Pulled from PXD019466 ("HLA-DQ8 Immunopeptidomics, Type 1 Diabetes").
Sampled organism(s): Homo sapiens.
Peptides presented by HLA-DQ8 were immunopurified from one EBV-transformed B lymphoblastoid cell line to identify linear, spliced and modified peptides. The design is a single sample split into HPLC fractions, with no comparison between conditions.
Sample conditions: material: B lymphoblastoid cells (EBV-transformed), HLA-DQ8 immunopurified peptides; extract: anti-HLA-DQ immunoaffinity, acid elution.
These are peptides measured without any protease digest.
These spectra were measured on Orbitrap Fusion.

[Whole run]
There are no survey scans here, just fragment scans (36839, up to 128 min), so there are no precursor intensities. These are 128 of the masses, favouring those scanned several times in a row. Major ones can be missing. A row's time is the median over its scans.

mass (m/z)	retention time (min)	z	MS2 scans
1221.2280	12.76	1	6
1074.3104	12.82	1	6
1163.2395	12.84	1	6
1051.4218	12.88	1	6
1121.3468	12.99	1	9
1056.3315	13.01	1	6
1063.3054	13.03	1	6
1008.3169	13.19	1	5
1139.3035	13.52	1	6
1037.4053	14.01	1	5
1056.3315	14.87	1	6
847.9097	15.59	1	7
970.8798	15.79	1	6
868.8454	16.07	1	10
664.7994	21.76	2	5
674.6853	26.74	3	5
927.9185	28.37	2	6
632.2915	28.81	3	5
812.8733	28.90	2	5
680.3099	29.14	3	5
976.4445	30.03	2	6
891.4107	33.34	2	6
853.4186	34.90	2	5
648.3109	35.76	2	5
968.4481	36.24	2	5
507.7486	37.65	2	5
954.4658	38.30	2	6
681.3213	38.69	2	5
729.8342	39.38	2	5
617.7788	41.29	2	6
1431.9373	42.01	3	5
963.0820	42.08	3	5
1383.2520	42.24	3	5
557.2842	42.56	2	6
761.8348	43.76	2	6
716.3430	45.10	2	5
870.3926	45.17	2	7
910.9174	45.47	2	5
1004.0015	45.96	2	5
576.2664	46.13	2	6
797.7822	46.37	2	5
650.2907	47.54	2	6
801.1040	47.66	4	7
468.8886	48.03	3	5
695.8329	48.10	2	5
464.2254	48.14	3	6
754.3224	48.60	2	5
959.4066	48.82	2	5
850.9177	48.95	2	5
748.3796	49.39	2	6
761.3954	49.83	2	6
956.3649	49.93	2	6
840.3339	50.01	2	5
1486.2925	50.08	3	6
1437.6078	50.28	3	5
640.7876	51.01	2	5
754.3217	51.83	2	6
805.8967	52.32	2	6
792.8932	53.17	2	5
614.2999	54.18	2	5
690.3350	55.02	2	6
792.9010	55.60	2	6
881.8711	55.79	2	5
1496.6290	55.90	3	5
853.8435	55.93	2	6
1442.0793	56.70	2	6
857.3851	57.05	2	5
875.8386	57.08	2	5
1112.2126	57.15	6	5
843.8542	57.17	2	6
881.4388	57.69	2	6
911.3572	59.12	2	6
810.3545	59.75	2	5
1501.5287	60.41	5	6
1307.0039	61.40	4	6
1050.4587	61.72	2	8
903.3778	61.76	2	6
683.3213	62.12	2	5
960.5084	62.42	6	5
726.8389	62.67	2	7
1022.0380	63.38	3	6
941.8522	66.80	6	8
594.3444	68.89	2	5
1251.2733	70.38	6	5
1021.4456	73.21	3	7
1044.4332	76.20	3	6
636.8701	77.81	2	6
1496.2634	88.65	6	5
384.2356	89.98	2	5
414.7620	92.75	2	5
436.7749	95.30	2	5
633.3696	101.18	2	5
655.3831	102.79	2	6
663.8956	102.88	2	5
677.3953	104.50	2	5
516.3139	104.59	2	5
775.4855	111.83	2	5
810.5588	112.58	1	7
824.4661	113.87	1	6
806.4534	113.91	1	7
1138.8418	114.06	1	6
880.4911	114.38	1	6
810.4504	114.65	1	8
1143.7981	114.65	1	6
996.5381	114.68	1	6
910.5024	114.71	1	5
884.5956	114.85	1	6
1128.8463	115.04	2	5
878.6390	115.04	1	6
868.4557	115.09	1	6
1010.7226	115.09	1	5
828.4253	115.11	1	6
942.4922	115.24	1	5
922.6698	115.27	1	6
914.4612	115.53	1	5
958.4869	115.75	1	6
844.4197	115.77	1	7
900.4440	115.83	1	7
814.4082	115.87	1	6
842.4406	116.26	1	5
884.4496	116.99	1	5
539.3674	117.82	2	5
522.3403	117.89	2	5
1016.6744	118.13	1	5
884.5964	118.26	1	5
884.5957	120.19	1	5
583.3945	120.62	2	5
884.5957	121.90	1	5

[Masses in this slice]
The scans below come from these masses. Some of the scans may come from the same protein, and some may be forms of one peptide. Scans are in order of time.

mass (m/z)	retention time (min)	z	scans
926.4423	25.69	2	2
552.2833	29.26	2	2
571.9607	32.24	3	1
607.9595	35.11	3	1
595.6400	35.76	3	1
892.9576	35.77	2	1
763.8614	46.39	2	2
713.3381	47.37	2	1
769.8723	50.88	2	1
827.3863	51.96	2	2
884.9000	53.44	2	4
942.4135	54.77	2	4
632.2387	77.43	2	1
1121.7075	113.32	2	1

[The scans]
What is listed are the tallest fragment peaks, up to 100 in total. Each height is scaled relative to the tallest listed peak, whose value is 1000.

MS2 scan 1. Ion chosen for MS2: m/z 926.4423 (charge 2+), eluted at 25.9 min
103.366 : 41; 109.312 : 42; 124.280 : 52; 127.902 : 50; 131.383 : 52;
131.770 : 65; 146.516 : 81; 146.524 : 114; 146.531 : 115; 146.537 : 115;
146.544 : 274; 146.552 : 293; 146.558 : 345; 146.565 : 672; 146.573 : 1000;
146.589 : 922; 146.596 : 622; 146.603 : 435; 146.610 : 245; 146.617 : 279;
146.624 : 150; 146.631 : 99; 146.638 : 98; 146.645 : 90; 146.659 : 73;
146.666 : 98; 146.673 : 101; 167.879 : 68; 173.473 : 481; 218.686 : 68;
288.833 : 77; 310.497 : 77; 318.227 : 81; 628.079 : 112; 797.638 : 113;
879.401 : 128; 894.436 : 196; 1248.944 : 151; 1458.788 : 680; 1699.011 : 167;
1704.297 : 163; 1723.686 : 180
What it could be: no confident match

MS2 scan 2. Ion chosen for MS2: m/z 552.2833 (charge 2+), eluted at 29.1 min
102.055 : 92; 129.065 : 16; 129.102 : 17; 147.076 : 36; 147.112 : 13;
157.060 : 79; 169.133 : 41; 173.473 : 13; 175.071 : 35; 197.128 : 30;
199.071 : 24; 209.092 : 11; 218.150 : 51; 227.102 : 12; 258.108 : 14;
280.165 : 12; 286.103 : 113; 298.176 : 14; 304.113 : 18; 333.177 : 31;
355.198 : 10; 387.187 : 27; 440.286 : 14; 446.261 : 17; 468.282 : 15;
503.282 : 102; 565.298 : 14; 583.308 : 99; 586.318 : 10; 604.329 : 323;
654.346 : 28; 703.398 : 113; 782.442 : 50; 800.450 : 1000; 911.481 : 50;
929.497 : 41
What it could be: {"ESSPVGTAIGSV": "90%", "SSEPVKETVQ": "5%"}
Annotated peaks, assuming the first:
102.055	a(1)
147.076	int(SS-CO)
157.060	int(SS-H2O)
169.133	int(PV-CO)
175.071	int(SS)
197.128	int(PV)
199.071	b(2)-H2O
286.103	b(3)-H2O
304.113	b(3)
355.198	int(PVGT)
446.261	y(5)
586.318	y(7)-H2O
604.329	y(7)
703.398	y(8)
782.442	y(9)-H2O
800.450	y(9)

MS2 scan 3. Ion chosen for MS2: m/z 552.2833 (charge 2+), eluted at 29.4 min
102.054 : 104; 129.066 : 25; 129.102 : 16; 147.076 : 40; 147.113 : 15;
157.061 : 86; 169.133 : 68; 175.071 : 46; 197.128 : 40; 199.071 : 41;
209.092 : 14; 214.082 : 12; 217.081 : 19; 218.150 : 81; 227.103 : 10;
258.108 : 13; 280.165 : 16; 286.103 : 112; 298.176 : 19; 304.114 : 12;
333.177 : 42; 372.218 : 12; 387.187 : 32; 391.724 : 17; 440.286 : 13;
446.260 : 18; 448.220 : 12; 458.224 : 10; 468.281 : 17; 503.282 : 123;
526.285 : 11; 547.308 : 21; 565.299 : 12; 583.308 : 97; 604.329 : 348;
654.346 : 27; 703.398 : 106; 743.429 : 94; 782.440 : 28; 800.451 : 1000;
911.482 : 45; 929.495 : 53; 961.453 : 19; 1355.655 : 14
Same precursor as scan 2 and at about the same time. The peaks in common include scan 2's b(3), y(5), y(7), y(8) and y(9).
What it could be: {"ESSPVGTAIGSV": "98%"}
Annotated peaks:
102.054	a(1)
147.076	int(SS-CO)
157.061	int(SS-H2O)
169.133	int(PV-CO)
175.071	int(SS)
197.128	int(PV)
199.071	b(2)-H2O
217.081	b(2)
286.103	b(3)-H2O
304.114	b(3)
446.260	y(5)
547.308	y(6)
604.329	y(7)
703.398	y(8)
782.440	y(9)-H2O
800.451	y(9)

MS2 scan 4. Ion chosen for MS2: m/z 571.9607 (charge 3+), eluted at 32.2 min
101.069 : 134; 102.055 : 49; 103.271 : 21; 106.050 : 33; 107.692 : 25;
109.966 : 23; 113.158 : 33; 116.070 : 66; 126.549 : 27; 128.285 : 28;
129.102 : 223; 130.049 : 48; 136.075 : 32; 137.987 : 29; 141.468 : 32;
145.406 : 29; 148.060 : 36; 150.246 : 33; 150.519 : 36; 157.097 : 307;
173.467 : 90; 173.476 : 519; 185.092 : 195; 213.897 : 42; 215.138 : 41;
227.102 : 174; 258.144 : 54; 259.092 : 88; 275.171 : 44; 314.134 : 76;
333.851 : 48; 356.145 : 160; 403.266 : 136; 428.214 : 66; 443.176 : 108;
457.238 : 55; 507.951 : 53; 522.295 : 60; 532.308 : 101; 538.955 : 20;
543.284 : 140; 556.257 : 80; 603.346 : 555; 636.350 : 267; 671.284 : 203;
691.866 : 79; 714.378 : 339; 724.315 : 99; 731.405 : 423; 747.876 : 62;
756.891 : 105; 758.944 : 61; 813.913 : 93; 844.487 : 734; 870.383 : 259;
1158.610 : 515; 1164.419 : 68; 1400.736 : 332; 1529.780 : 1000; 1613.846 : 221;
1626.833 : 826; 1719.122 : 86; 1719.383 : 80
What it could be: {"SPEEIDAQLQAEKQK": "99%"}
Annotated peaks:
101.069	immonium Q
102.055	immonium E
129.102	y(1)-H2O
157.097	a(2)
185.092	b(2)
227.102	int(PE)
258.144	y(2)-NH3
259.092	int(EE)
275.171	y(2)
314.134	b(3)
356.145	int(PEE)
403.266	y(3)
428.214	int(IDAQ)
443.176	b(4)
457.238	int(QAEK)
522.295	y(9)++
532.308	y(4)
556.257	b(5)
603.346	y(5)
636.350	y(11)++
671.284	b(6)
691.866	y(12)-H2O++
714.378	y(6)-NH3
724.315	b(7)-H2O
731.405	y(6)
813.913	y(14)++
844.487	y(7)
870.383	b(8)
1158.610	y(10)
1400.736	y(12)
1529.780	y(13)
1626.833	y(14)

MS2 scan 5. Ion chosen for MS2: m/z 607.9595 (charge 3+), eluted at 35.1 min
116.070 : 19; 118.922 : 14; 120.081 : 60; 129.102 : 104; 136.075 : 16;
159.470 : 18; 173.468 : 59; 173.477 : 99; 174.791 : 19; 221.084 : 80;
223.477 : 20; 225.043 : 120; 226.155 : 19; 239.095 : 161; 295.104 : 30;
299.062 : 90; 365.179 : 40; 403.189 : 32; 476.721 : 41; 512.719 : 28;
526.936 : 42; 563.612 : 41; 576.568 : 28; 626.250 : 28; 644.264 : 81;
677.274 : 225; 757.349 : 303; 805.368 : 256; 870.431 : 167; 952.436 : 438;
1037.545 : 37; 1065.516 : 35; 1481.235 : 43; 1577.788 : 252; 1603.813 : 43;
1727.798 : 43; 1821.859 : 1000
What it could be: {"EDQRDLIFKEREED": "90%"}
Annotated peaks:
120.081	immonium F
403.189	y(6)++
476.721	y(7)++
626.250	b(5)-H2O
644.264	b(5)
677.274	y(5)
757.349	b(6)
805.368	y(6)
870.431	b(7)
952.436	y(7)
1065.516	y(8)
1577.788	y(12)
1821.859	p

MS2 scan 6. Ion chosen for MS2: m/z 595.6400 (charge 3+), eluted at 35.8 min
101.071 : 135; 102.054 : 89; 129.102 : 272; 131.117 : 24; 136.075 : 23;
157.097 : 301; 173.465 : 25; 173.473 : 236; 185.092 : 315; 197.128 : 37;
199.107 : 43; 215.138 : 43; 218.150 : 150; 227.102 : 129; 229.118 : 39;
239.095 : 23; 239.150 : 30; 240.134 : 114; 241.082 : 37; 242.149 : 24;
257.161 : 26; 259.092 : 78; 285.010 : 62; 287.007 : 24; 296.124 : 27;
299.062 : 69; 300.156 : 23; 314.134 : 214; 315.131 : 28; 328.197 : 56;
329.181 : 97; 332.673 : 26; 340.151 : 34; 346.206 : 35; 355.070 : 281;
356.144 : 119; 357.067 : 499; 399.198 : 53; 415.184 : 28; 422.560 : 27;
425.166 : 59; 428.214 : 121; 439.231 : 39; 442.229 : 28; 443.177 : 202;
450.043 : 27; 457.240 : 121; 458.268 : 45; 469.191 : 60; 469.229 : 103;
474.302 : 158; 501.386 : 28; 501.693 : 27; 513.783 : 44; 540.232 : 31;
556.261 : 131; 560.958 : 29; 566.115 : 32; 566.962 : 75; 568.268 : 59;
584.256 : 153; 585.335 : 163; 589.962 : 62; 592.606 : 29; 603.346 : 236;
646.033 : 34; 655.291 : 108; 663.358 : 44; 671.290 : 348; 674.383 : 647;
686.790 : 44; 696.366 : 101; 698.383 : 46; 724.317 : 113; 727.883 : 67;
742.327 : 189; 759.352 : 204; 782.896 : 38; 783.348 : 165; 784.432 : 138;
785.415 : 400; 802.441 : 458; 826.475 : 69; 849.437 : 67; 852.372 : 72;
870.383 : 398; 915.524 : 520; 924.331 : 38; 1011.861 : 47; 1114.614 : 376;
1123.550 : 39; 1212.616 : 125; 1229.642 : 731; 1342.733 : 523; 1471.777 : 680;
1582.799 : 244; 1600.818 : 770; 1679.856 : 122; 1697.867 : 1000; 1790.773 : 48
Against scan 4, this peptide measures about 71.04 Da heavier. The peaks in common include that scan's b(2), b(3), b(4), b(5), b(6) and b(8). Moved by the same mass: scan 4's y(2) to 346.206 (y(3) here), y(3) to 474.302 (y(4) here), y(4) to 603.346 (y(5) here), y(5) to 674.383 (y(6) here), y(6) to 802.441 (y(7) here).
What it could be: {"SPEEIDAQLQAEKQKA": "99%"}
Annotated peaks:
101.071	immonium Q
102.054	immonium E
157.097	a(2)
185.092	b(2)
199.107	int(PE-CO)
218.150	y(2)
227.102	int(PE)
229.118	int(ID)
241.082	int(EE-H2O)
242.149	int(QL)
257.161	int(KQ)
259.092	int(EE)
296.124	b(3)-H2O
300.156	int(IDA)
314.134	b(3)
315.131	int(DAQ)
328.197	y(3)-H2O
329.181	y(3)-NH3
346.206	y(3)
356.144	int(PEE)
415.184	a(4)
425.166	b(4)-H2O
428.214	int(IDAQ)
442.229	int(LQAE)
443.177	b(4)
457.240	int(QAEK)
458.268	y(8)++
469.229	int(PEEI)
474.302	y(4)
513.783	y(9)-NH3++
556.261	b(5)
584.256	int(PEEID)
585.335	y(5)-H2O
589.962	p-NH3+++
603.346	y(5)
655.291	int(PEEIDA)
663.358	y(12)-NH3++
671.290	b(6)
674.383	y(6)
724.317	b(7)-H2O
727.883	y(13)-NH3++
742.327	b(7)
784.432	y(7)-H2O
785.415	y(7)-NH3
802.441	y(7)
849.437	y(15)++
852.372	b(8)-H2O
870.383	b(8)
915.524	y(8)
1114.614	y(10)
1212.616	y(11)-NH3
1229.642	y(11)
1342.733	y(12)
1471.777	y(13)
1582.799	y(14)-H2O
1600.818	y(14)
1679.856	y(15)-H2O
1697.867	y(15)

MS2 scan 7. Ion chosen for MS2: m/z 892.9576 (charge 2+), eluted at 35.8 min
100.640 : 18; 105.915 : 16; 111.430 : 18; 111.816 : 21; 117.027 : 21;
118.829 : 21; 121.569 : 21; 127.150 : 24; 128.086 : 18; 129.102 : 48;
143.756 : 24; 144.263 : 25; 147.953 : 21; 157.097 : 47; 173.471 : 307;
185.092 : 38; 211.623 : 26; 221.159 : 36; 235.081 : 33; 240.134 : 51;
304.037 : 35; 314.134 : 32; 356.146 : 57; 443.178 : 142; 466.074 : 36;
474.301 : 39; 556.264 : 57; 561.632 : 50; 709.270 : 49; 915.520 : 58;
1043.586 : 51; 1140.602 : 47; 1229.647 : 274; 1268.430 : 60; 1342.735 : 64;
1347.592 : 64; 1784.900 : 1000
The same neutral mass as scan 6, in a different charge state and at about the same time. The peaks in common include that scan's b(2), b(3), b(4), b(5), y(4), y(8), y(11) and y(12).
What it could be: {"SPEEIDAQLQAEKQKA": "90%"}
Annotated peaks:
157.097	a(2)
185.092	b(2)
314.134	b(3)
356.146	int(PEE)
443.178	b(4)
474.301	y(4)
556.264	b(5)
915.520	y(8)
1043.586	y(9)
1229.647	y(11)
1342.735	y(12)
1784.900	p

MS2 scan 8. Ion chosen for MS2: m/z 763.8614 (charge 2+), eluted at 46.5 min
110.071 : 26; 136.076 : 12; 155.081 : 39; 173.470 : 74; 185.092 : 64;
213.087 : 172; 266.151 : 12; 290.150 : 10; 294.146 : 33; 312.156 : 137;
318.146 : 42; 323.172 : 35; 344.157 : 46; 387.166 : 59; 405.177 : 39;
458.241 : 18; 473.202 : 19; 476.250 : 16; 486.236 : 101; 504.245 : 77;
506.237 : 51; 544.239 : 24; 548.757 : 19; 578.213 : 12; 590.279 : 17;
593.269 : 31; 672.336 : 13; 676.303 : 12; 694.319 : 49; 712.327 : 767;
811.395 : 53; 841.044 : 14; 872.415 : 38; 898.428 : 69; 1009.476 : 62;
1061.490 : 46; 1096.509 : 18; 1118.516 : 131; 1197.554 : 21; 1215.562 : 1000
What it could be: {"DPVPGYSVPAAEHST": "99%"}
Annotated peaks:
110.071	immonium H
136.076	immonium Y
155.081	int(PG)
185.092	a(2)
213.087	b(2)
294.146	b(3)-H2O
312.156	b(3)
318.146	int(PGY)
344.157	y(3)
405.177	int(PGYS)
473.202	y(4)
504.245	int(PGYSV)
506.237	int(PAAEH)
544.239	y(5)
593.269	int(PAAEHS)
694.319	y(7)-H2O
712.327	y(7)
811.395	y(8)
898.428	y(9)
1061.490	y(10)
1118.516	y(11)
1197.554	y(12)-H2O
1215.562	y(12)

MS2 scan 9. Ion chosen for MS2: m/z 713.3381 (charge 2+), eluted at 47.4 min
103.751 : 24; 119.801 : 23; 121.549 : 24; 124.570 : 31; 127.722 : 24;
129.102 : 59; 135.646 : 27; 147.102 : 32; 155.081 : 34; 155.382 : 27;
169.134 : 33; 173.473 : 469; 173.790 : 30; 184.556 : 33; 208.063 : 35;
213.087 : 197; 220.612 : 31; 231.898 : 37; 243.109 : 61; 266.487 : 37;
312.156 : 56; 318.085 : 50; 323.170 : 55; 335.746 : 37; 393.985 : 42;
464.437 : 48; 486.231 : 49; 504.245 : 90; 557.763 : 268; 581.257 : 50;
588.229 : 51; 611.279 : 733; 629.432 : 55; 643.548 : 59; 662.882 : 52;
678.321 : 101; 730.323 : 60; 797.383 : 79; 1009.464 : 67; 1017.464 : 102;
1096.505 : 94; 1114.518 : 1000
Relative to scan 8, the neutral mass is about 101.05 Da lighter. Shared peaks include that scan's b(2) and b(3). Moved by the same mass: that scan's y(3) to 243.109 (y(2) here), y(7) to 611.279 (y(6) here), y(9) to 797.383 (y(8) here), y(11) to 1017.464 (y(10) here), y(12) to 1114.518 (y(11) here).
What it could be: {"DPVPGYSVPAAEHS": "90%"}
Annotated peaks:
155.081	int(PG)
213.087	b(2)
243.109	y(2)
312.156	b(3)
504.245	int(PGYSV)
557.763	y(11)++
611.279	y(6)
797.383	y(8)
1017.464	y(10)
1096.505	y(11)-H2O
1114.518	y(11)

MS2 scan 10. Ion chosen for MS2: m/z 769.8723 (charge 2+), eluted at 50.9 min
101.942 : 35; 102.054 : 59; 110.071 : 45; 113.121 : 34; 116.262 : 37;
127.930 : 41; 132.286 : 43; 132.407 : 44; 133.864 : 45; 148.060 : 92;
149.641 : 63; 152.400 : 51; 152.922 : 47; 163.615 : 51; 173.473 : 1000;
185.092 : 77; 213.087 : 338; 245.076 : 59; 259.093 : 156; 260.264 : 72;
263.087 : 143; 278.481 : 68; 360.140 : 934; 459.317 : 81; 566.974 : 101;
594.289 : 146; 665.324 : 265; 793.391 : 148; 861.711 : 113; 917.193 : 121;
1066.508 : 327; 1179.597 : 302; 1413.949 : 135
What it could be: {"HDLEVAQTTALPDE": "99%"}
Annotated peaks:
102.054	immonium E
110.071	immonium H
148.060	y(1)
185.092	int(PD-CO)
213.087	int(PD)
245.076	y(2)-H2O
263.087	y(2)
360.140	y(3)
594.289	b(5)
665.324	b(6)
793.391	b(7)
1066.508	b(10)
1179.597	b(11)

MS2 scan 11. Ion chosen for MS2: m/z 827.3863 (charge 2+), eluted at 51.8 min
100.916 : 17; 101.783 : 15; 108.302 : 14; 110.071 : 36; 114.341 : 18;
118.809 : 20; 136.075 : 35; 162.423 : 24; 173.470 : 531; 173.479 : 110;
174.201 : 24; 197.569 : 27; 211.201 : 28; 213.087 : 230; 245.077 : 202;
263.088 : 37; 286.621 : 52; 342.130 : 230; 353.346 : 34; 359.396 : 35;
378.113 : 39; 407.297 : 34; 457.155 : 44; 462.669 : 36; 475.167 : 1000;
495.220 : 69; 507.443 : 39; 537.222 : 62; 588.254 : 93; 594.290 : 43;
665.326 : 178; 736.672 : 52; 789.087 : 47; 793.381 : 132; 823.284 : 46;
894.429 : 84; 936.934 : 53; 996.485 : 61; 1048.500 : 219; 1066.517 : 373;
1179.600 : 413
Against scan 10, the neutral mass is about 115.03 Da heavier. Recurring here: that scan's b(5), b(6), b(7), b(10) and b(11). Moved by the same mass: scan 10's y(1) to 263.088 (y(2) here), y(2) to 378.113 (y(3) here), y(3) to 475.167 (y(4) here).
What it could be: {"HDLEVAQTTALPDED": "99%"}
Annotated peaks:
110.071	immonium H
213.087	int(PD)
245.077	y(2)-H2O
263.088	y(2)
342.130	int(PDE)
378.113	y(3)
457.155	y(4)-H2O
475.167	y(4)
495.220	b(4)
588.254	y(5)
594.290	b(5)
665.326	b(6)
793.381	b(7)
894.429	b(8)
1048.500	b(10)-H2O
1066.517	b(10)
1179.600	b(11)

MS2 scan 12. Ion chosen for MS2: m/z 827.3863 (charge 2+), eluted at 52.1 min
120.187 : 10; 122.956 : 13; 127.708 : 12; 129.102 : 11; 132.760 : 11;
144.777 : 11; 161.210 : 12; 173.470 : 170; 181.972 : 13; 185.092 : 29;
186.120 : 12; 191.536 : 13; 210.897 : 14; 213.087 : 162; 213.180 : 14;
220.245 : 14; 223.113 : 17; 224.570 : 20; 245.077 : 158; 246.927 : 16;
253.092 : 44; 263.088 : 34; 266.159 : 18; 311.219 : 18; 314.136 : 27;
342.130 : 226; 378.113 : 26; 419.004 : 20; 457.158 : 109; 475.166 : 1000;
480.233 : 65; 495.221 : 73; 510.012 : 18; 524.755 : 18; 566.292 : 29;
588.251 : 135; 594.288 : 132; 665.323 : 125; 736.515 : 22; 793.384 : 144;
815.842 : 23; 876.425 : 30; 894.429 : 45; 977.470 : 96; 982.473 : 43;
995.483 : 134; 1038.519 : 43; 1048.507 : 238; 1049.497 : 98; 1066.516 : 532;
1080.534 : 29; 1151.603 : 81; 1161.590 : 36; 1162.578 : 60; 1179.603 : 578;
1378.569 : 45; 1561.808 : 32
The same precursor as scan 11 and at about the same time. The peaks in common include scan 11's b(7), b(8), b(10), b(11), y(2), y(3), y(4) and y(5).
What it could be: {"HDLEVAQTTALPDED": "99%"}
Annotated peaks:
185.092	int(PD-CO)
213.087	int(PD)
245.077	y(2)-H2O
253.092	b(2)
263.088	y(2)
342.130	int(PDE)
378.113	y(3)
457.158	y(4)-H2O
475.166	y(4)
495.221	b(4)
524.755	b(10)-H2O++
566.292	a(5)
588.251	y(5)
594.288	b(5)
665.323	b(6)
793.384	b(7)
876.425	b(8)-H2O
894.429	b(8)
977.470	b(9)-H2O
995.483	b(9)
1038.519	a(10)
1048.507	b(10)-H2O
1049.497	b(10)-NH3
1066.516	b(10)
1151.603	a(11)
1161.590	b(11)-H2O
1162.578	b(11)-NH3
1179.603	b(11)

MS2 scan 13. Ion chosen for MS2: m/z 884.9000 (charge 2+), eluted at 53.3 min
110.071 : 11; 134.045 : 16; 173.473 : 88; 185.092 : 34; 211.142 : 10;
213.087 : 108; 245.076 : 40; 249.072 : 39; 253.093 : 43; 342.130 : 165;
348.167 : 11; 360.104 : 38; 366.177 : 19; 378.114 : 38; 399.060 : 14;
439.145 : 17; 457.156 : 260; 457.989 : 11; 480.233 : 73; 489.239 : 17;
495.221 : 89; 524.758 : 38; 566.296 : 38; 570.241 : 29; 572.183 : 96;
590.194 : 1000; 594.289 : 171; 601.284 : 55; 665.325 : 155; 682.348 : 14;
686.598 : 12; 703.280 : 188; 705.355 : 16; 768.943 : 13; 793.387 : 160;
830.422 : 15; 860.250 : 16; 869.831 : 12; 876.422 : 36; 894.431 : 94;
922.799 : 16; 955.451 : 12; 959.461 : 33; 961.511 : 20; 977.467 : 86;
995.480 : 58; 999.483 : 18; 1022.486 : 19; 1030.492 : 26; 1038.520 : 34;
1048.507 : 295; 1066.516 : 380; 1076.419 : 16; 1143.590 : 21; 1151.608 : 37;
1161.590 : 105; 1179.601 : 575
Against scan 11, this peptide measures about 115.03 Da heavier. Recurring here: scan 11's b(4), b(5), b(6), b(7), b(8), b(10) and b(11). Moved by the same mass: that scan's y(2) to 378.114 (y(3) here), y(4) to 590.194 (y(5) here), y(5) to 703.280 (y(6) here).
What it could be: {"HDLEVAQTTALPDEDD": "99%"}
Annotated peaks:
110.071	immonium H
134.045	y(1)
185.092	int(PD-CO)
211.142	int(LP)
213.087	int(PD)
245.076	int(DE)
249.072	y(2)
253.093	b(2)
342.130	int(PDE)
348.167	b(3)-H2O
360.104	y(3)-H2O
366.177	b(3)
378.114	y(3)
457.156	int(PDED)
489.239	b(9)-H2O++
495.221	b(4)
524.758	b(10)-H2O++
566.296	a(5)
572.183	y(5)-H2O
590.194	y(5)
594.289	b(5)
665.325	b(6)
703.280	y(6)
793.387	b(7)
876.422	b(8)-H2O
894.431	b(8)
977.467	b(9)-H2O
995.480	b(9)
1038.520	a(10)
1048.507	b(10)-H2O
1066.516	b(10)
1151.608	a(11)
1161.590	b(11)-H2O
1179.601	b(11)

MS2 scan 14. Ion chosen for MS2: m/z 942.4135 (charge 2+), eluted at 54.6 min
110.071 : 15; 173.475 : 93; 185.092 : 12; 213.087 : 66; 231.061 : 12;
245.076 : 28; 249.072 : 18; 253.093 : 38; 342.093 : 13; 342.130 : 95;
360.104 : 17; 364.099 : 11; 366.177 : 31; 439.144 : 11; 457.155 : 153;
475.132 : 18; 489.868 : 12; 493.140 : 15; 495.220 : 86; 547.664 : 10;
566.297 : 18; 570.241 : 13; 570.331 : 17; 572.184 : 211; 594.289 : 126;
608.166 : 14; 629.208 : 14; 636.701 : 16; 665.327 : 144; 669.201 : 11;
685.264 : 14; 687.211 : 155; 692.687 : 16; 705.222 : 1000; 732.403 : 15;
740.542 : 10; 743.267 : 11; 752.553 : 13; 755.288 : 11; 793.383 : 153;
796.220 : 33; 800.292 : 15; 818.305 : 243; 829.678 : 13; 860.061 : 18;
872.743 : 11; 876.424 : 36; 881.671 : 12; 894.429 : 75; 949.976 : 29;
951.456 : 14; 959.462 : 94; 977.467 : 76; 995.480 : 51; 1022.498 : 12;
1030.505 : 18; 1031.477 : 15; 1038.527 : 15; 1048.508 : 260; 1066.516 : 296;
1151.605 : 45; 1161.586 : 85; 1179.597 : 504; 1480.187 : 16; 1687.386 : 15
Compared with scan 13, this peptide measures about 115.03 Da heavier. Recurring here: scan 13's b(5), b(6), b(7), b(8), b(9), b(10), b(11) and y(2). Moved by the same mass: scan 13's y(3) to 493.140 (y(4) here), y(5) to 705.222 (y(6) here), y(6) to 818.305 (y(7) here).
What it could be: {"HDLEVAQTTALPDEDDD": "99%"}
Annotated peaks:
110.071	immonium H
185.092	int(PD-CO)
213.087	int(PD)
231.061	y(2)-H2O
245.076	int(DE)
249.072	y(2)
253.093	b(2)
342.093	int(DED-H2O)
342.130	int(PDE)
360.104	int(DED)
364.099	y(3)
366.177	b(3)
457.155	int(PDED)
475.132	y(4)-H2O
493.140	y(4)
495.220	b(4)
566.297	a(5)
572.184	int(PDEDD)
594.289	b(5)
608.166	y(5)
665.327	b(6)
687.211	y(6)-H2O
705.222	y(6)
793.383	b(7)
800.292	y(7)-H2O
818.305	y(7)
876.424	b(8)-H2O
894.429	b(8)
977.467	b(9)-H2O
995.480	b(9)
1038.527	a(10)
1048.508	b(10)-H2O
1066.516	b(10)
1151.605	a(11)
1161.586	b(11)-H2O
1179.597	b(11)

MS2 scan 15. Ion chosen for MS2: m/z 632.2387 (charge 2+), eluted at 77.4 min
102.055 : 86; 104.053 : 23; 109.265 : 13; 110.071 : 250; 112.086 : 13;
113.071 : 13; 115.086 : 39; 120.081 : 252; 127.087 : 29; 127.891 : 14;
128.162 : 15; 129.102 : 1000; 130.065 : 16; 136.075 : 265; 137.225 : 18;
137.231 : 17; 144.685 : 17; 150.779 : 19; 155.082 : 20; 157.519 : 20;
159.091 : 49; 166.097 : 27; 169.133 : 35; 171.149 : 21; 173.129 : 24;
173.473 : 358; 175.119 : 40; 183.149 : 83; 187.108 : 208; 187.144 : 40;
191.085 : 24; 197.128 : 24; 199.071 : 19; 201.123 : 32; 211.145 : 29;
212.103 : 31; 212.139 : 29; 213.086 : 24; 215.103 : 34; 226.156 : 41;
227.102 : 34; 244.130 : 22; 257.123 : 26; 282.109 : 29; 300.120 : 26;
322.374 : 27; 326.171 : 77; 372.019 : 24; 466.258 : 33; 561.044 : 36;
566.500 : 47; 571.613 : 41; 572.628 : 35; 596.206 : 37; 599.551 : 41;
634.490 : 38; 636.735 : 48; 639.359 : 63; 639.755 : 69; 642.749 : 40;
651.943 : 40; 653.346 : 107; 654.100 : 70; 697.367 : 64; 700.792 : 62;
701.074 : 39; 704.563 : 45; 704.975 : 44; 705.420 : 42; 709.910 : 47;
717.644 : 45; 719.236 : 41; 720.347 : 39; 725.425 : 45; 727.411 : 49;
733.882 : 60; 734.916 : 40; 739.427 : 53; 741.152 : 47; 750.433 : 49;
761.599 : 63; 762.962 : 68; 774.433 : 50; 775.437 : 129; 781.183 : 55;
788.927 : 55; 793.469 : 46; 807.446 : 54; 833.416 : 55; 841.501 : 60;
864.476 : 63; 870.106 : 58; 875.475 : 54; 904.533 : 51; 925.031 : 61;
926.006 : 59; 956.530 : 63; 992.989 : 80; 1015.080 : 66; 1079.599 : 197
What it could be: none found

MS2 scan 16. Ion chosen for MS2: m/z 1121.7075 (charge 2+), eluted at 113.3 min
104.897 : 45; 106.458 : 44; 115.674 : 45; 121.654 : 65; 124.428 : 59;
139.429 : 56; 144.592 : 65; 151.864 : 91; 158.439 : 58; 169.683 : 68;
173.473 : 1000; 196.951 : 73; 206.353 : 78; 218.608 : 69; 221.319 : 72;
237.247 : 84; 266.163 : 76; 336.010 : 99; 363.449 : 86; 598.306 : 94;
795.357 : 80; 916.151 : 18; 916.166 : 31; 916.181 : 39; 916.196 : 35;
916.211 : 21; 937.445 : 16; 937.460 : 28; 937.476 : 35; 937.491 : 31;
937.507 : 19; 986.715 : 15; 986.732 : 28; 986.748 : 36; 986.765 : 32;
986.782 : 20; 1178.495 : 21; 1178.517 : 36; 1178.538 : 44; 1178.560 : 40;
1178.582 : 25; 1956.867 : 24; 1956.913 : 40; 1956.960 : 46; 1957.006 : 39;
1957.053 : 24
What it could be: unidentified

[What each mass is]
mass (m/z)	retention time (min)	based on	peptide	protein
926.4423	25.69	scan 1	unknown	-
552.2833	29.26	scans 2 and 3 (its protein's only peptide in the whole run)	ESSPVGTAIGSV	CDH10 (rests on one peptide)
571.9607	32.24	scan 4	SPEEIDAQLQAEKQK	PDAP1
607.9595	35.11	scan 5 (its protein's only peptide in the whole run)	EDQRDLIFKEREED	RRAGA (or a close relative) (rests on one peptide)
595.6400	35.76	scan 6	SPEEIDAQLQAEKQKA	PDAP1
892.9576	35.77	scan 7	SPEEIDAQLQAEKQKA	PDAP1
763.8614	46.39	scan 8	DPVPGYSVPAAEHST	NAMPT
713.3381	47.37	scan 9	DPVPGYSVPAAEHS	NAMPT
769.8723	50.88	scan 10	HDLEVAQTTALPDE	RAN
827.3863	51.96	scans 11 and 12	HDLEVAQTTALPDED	RAN
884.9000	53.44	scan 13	HDLEVAQTTALPDEDD	RAN
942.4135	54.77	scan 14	HDLEVAQTTALPDEDDD	RAN
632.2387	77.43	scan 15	unknown	-
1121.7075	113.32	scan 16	unknown	-

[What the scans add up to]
- Scans 4, 6 and 7: 2 peptides of 28 kDa heat- and acid-stable phosphoprotein (PDAP1, Q13442). These scans cover residues 19-34 of its 181 residues.
- Scans 8 and 9: 2 peptides of Nicotinamide phosphoribosyltransferase (NAMPT, P43490). These scans cover residues 235-249 of its 491 residues.
- Scans 10, 11, 12, 13 and 14: 4 peptides of GTP-binding nuclear protein Ran (RAN, P62826). These scans cover residues 199-215 of its 216 residues.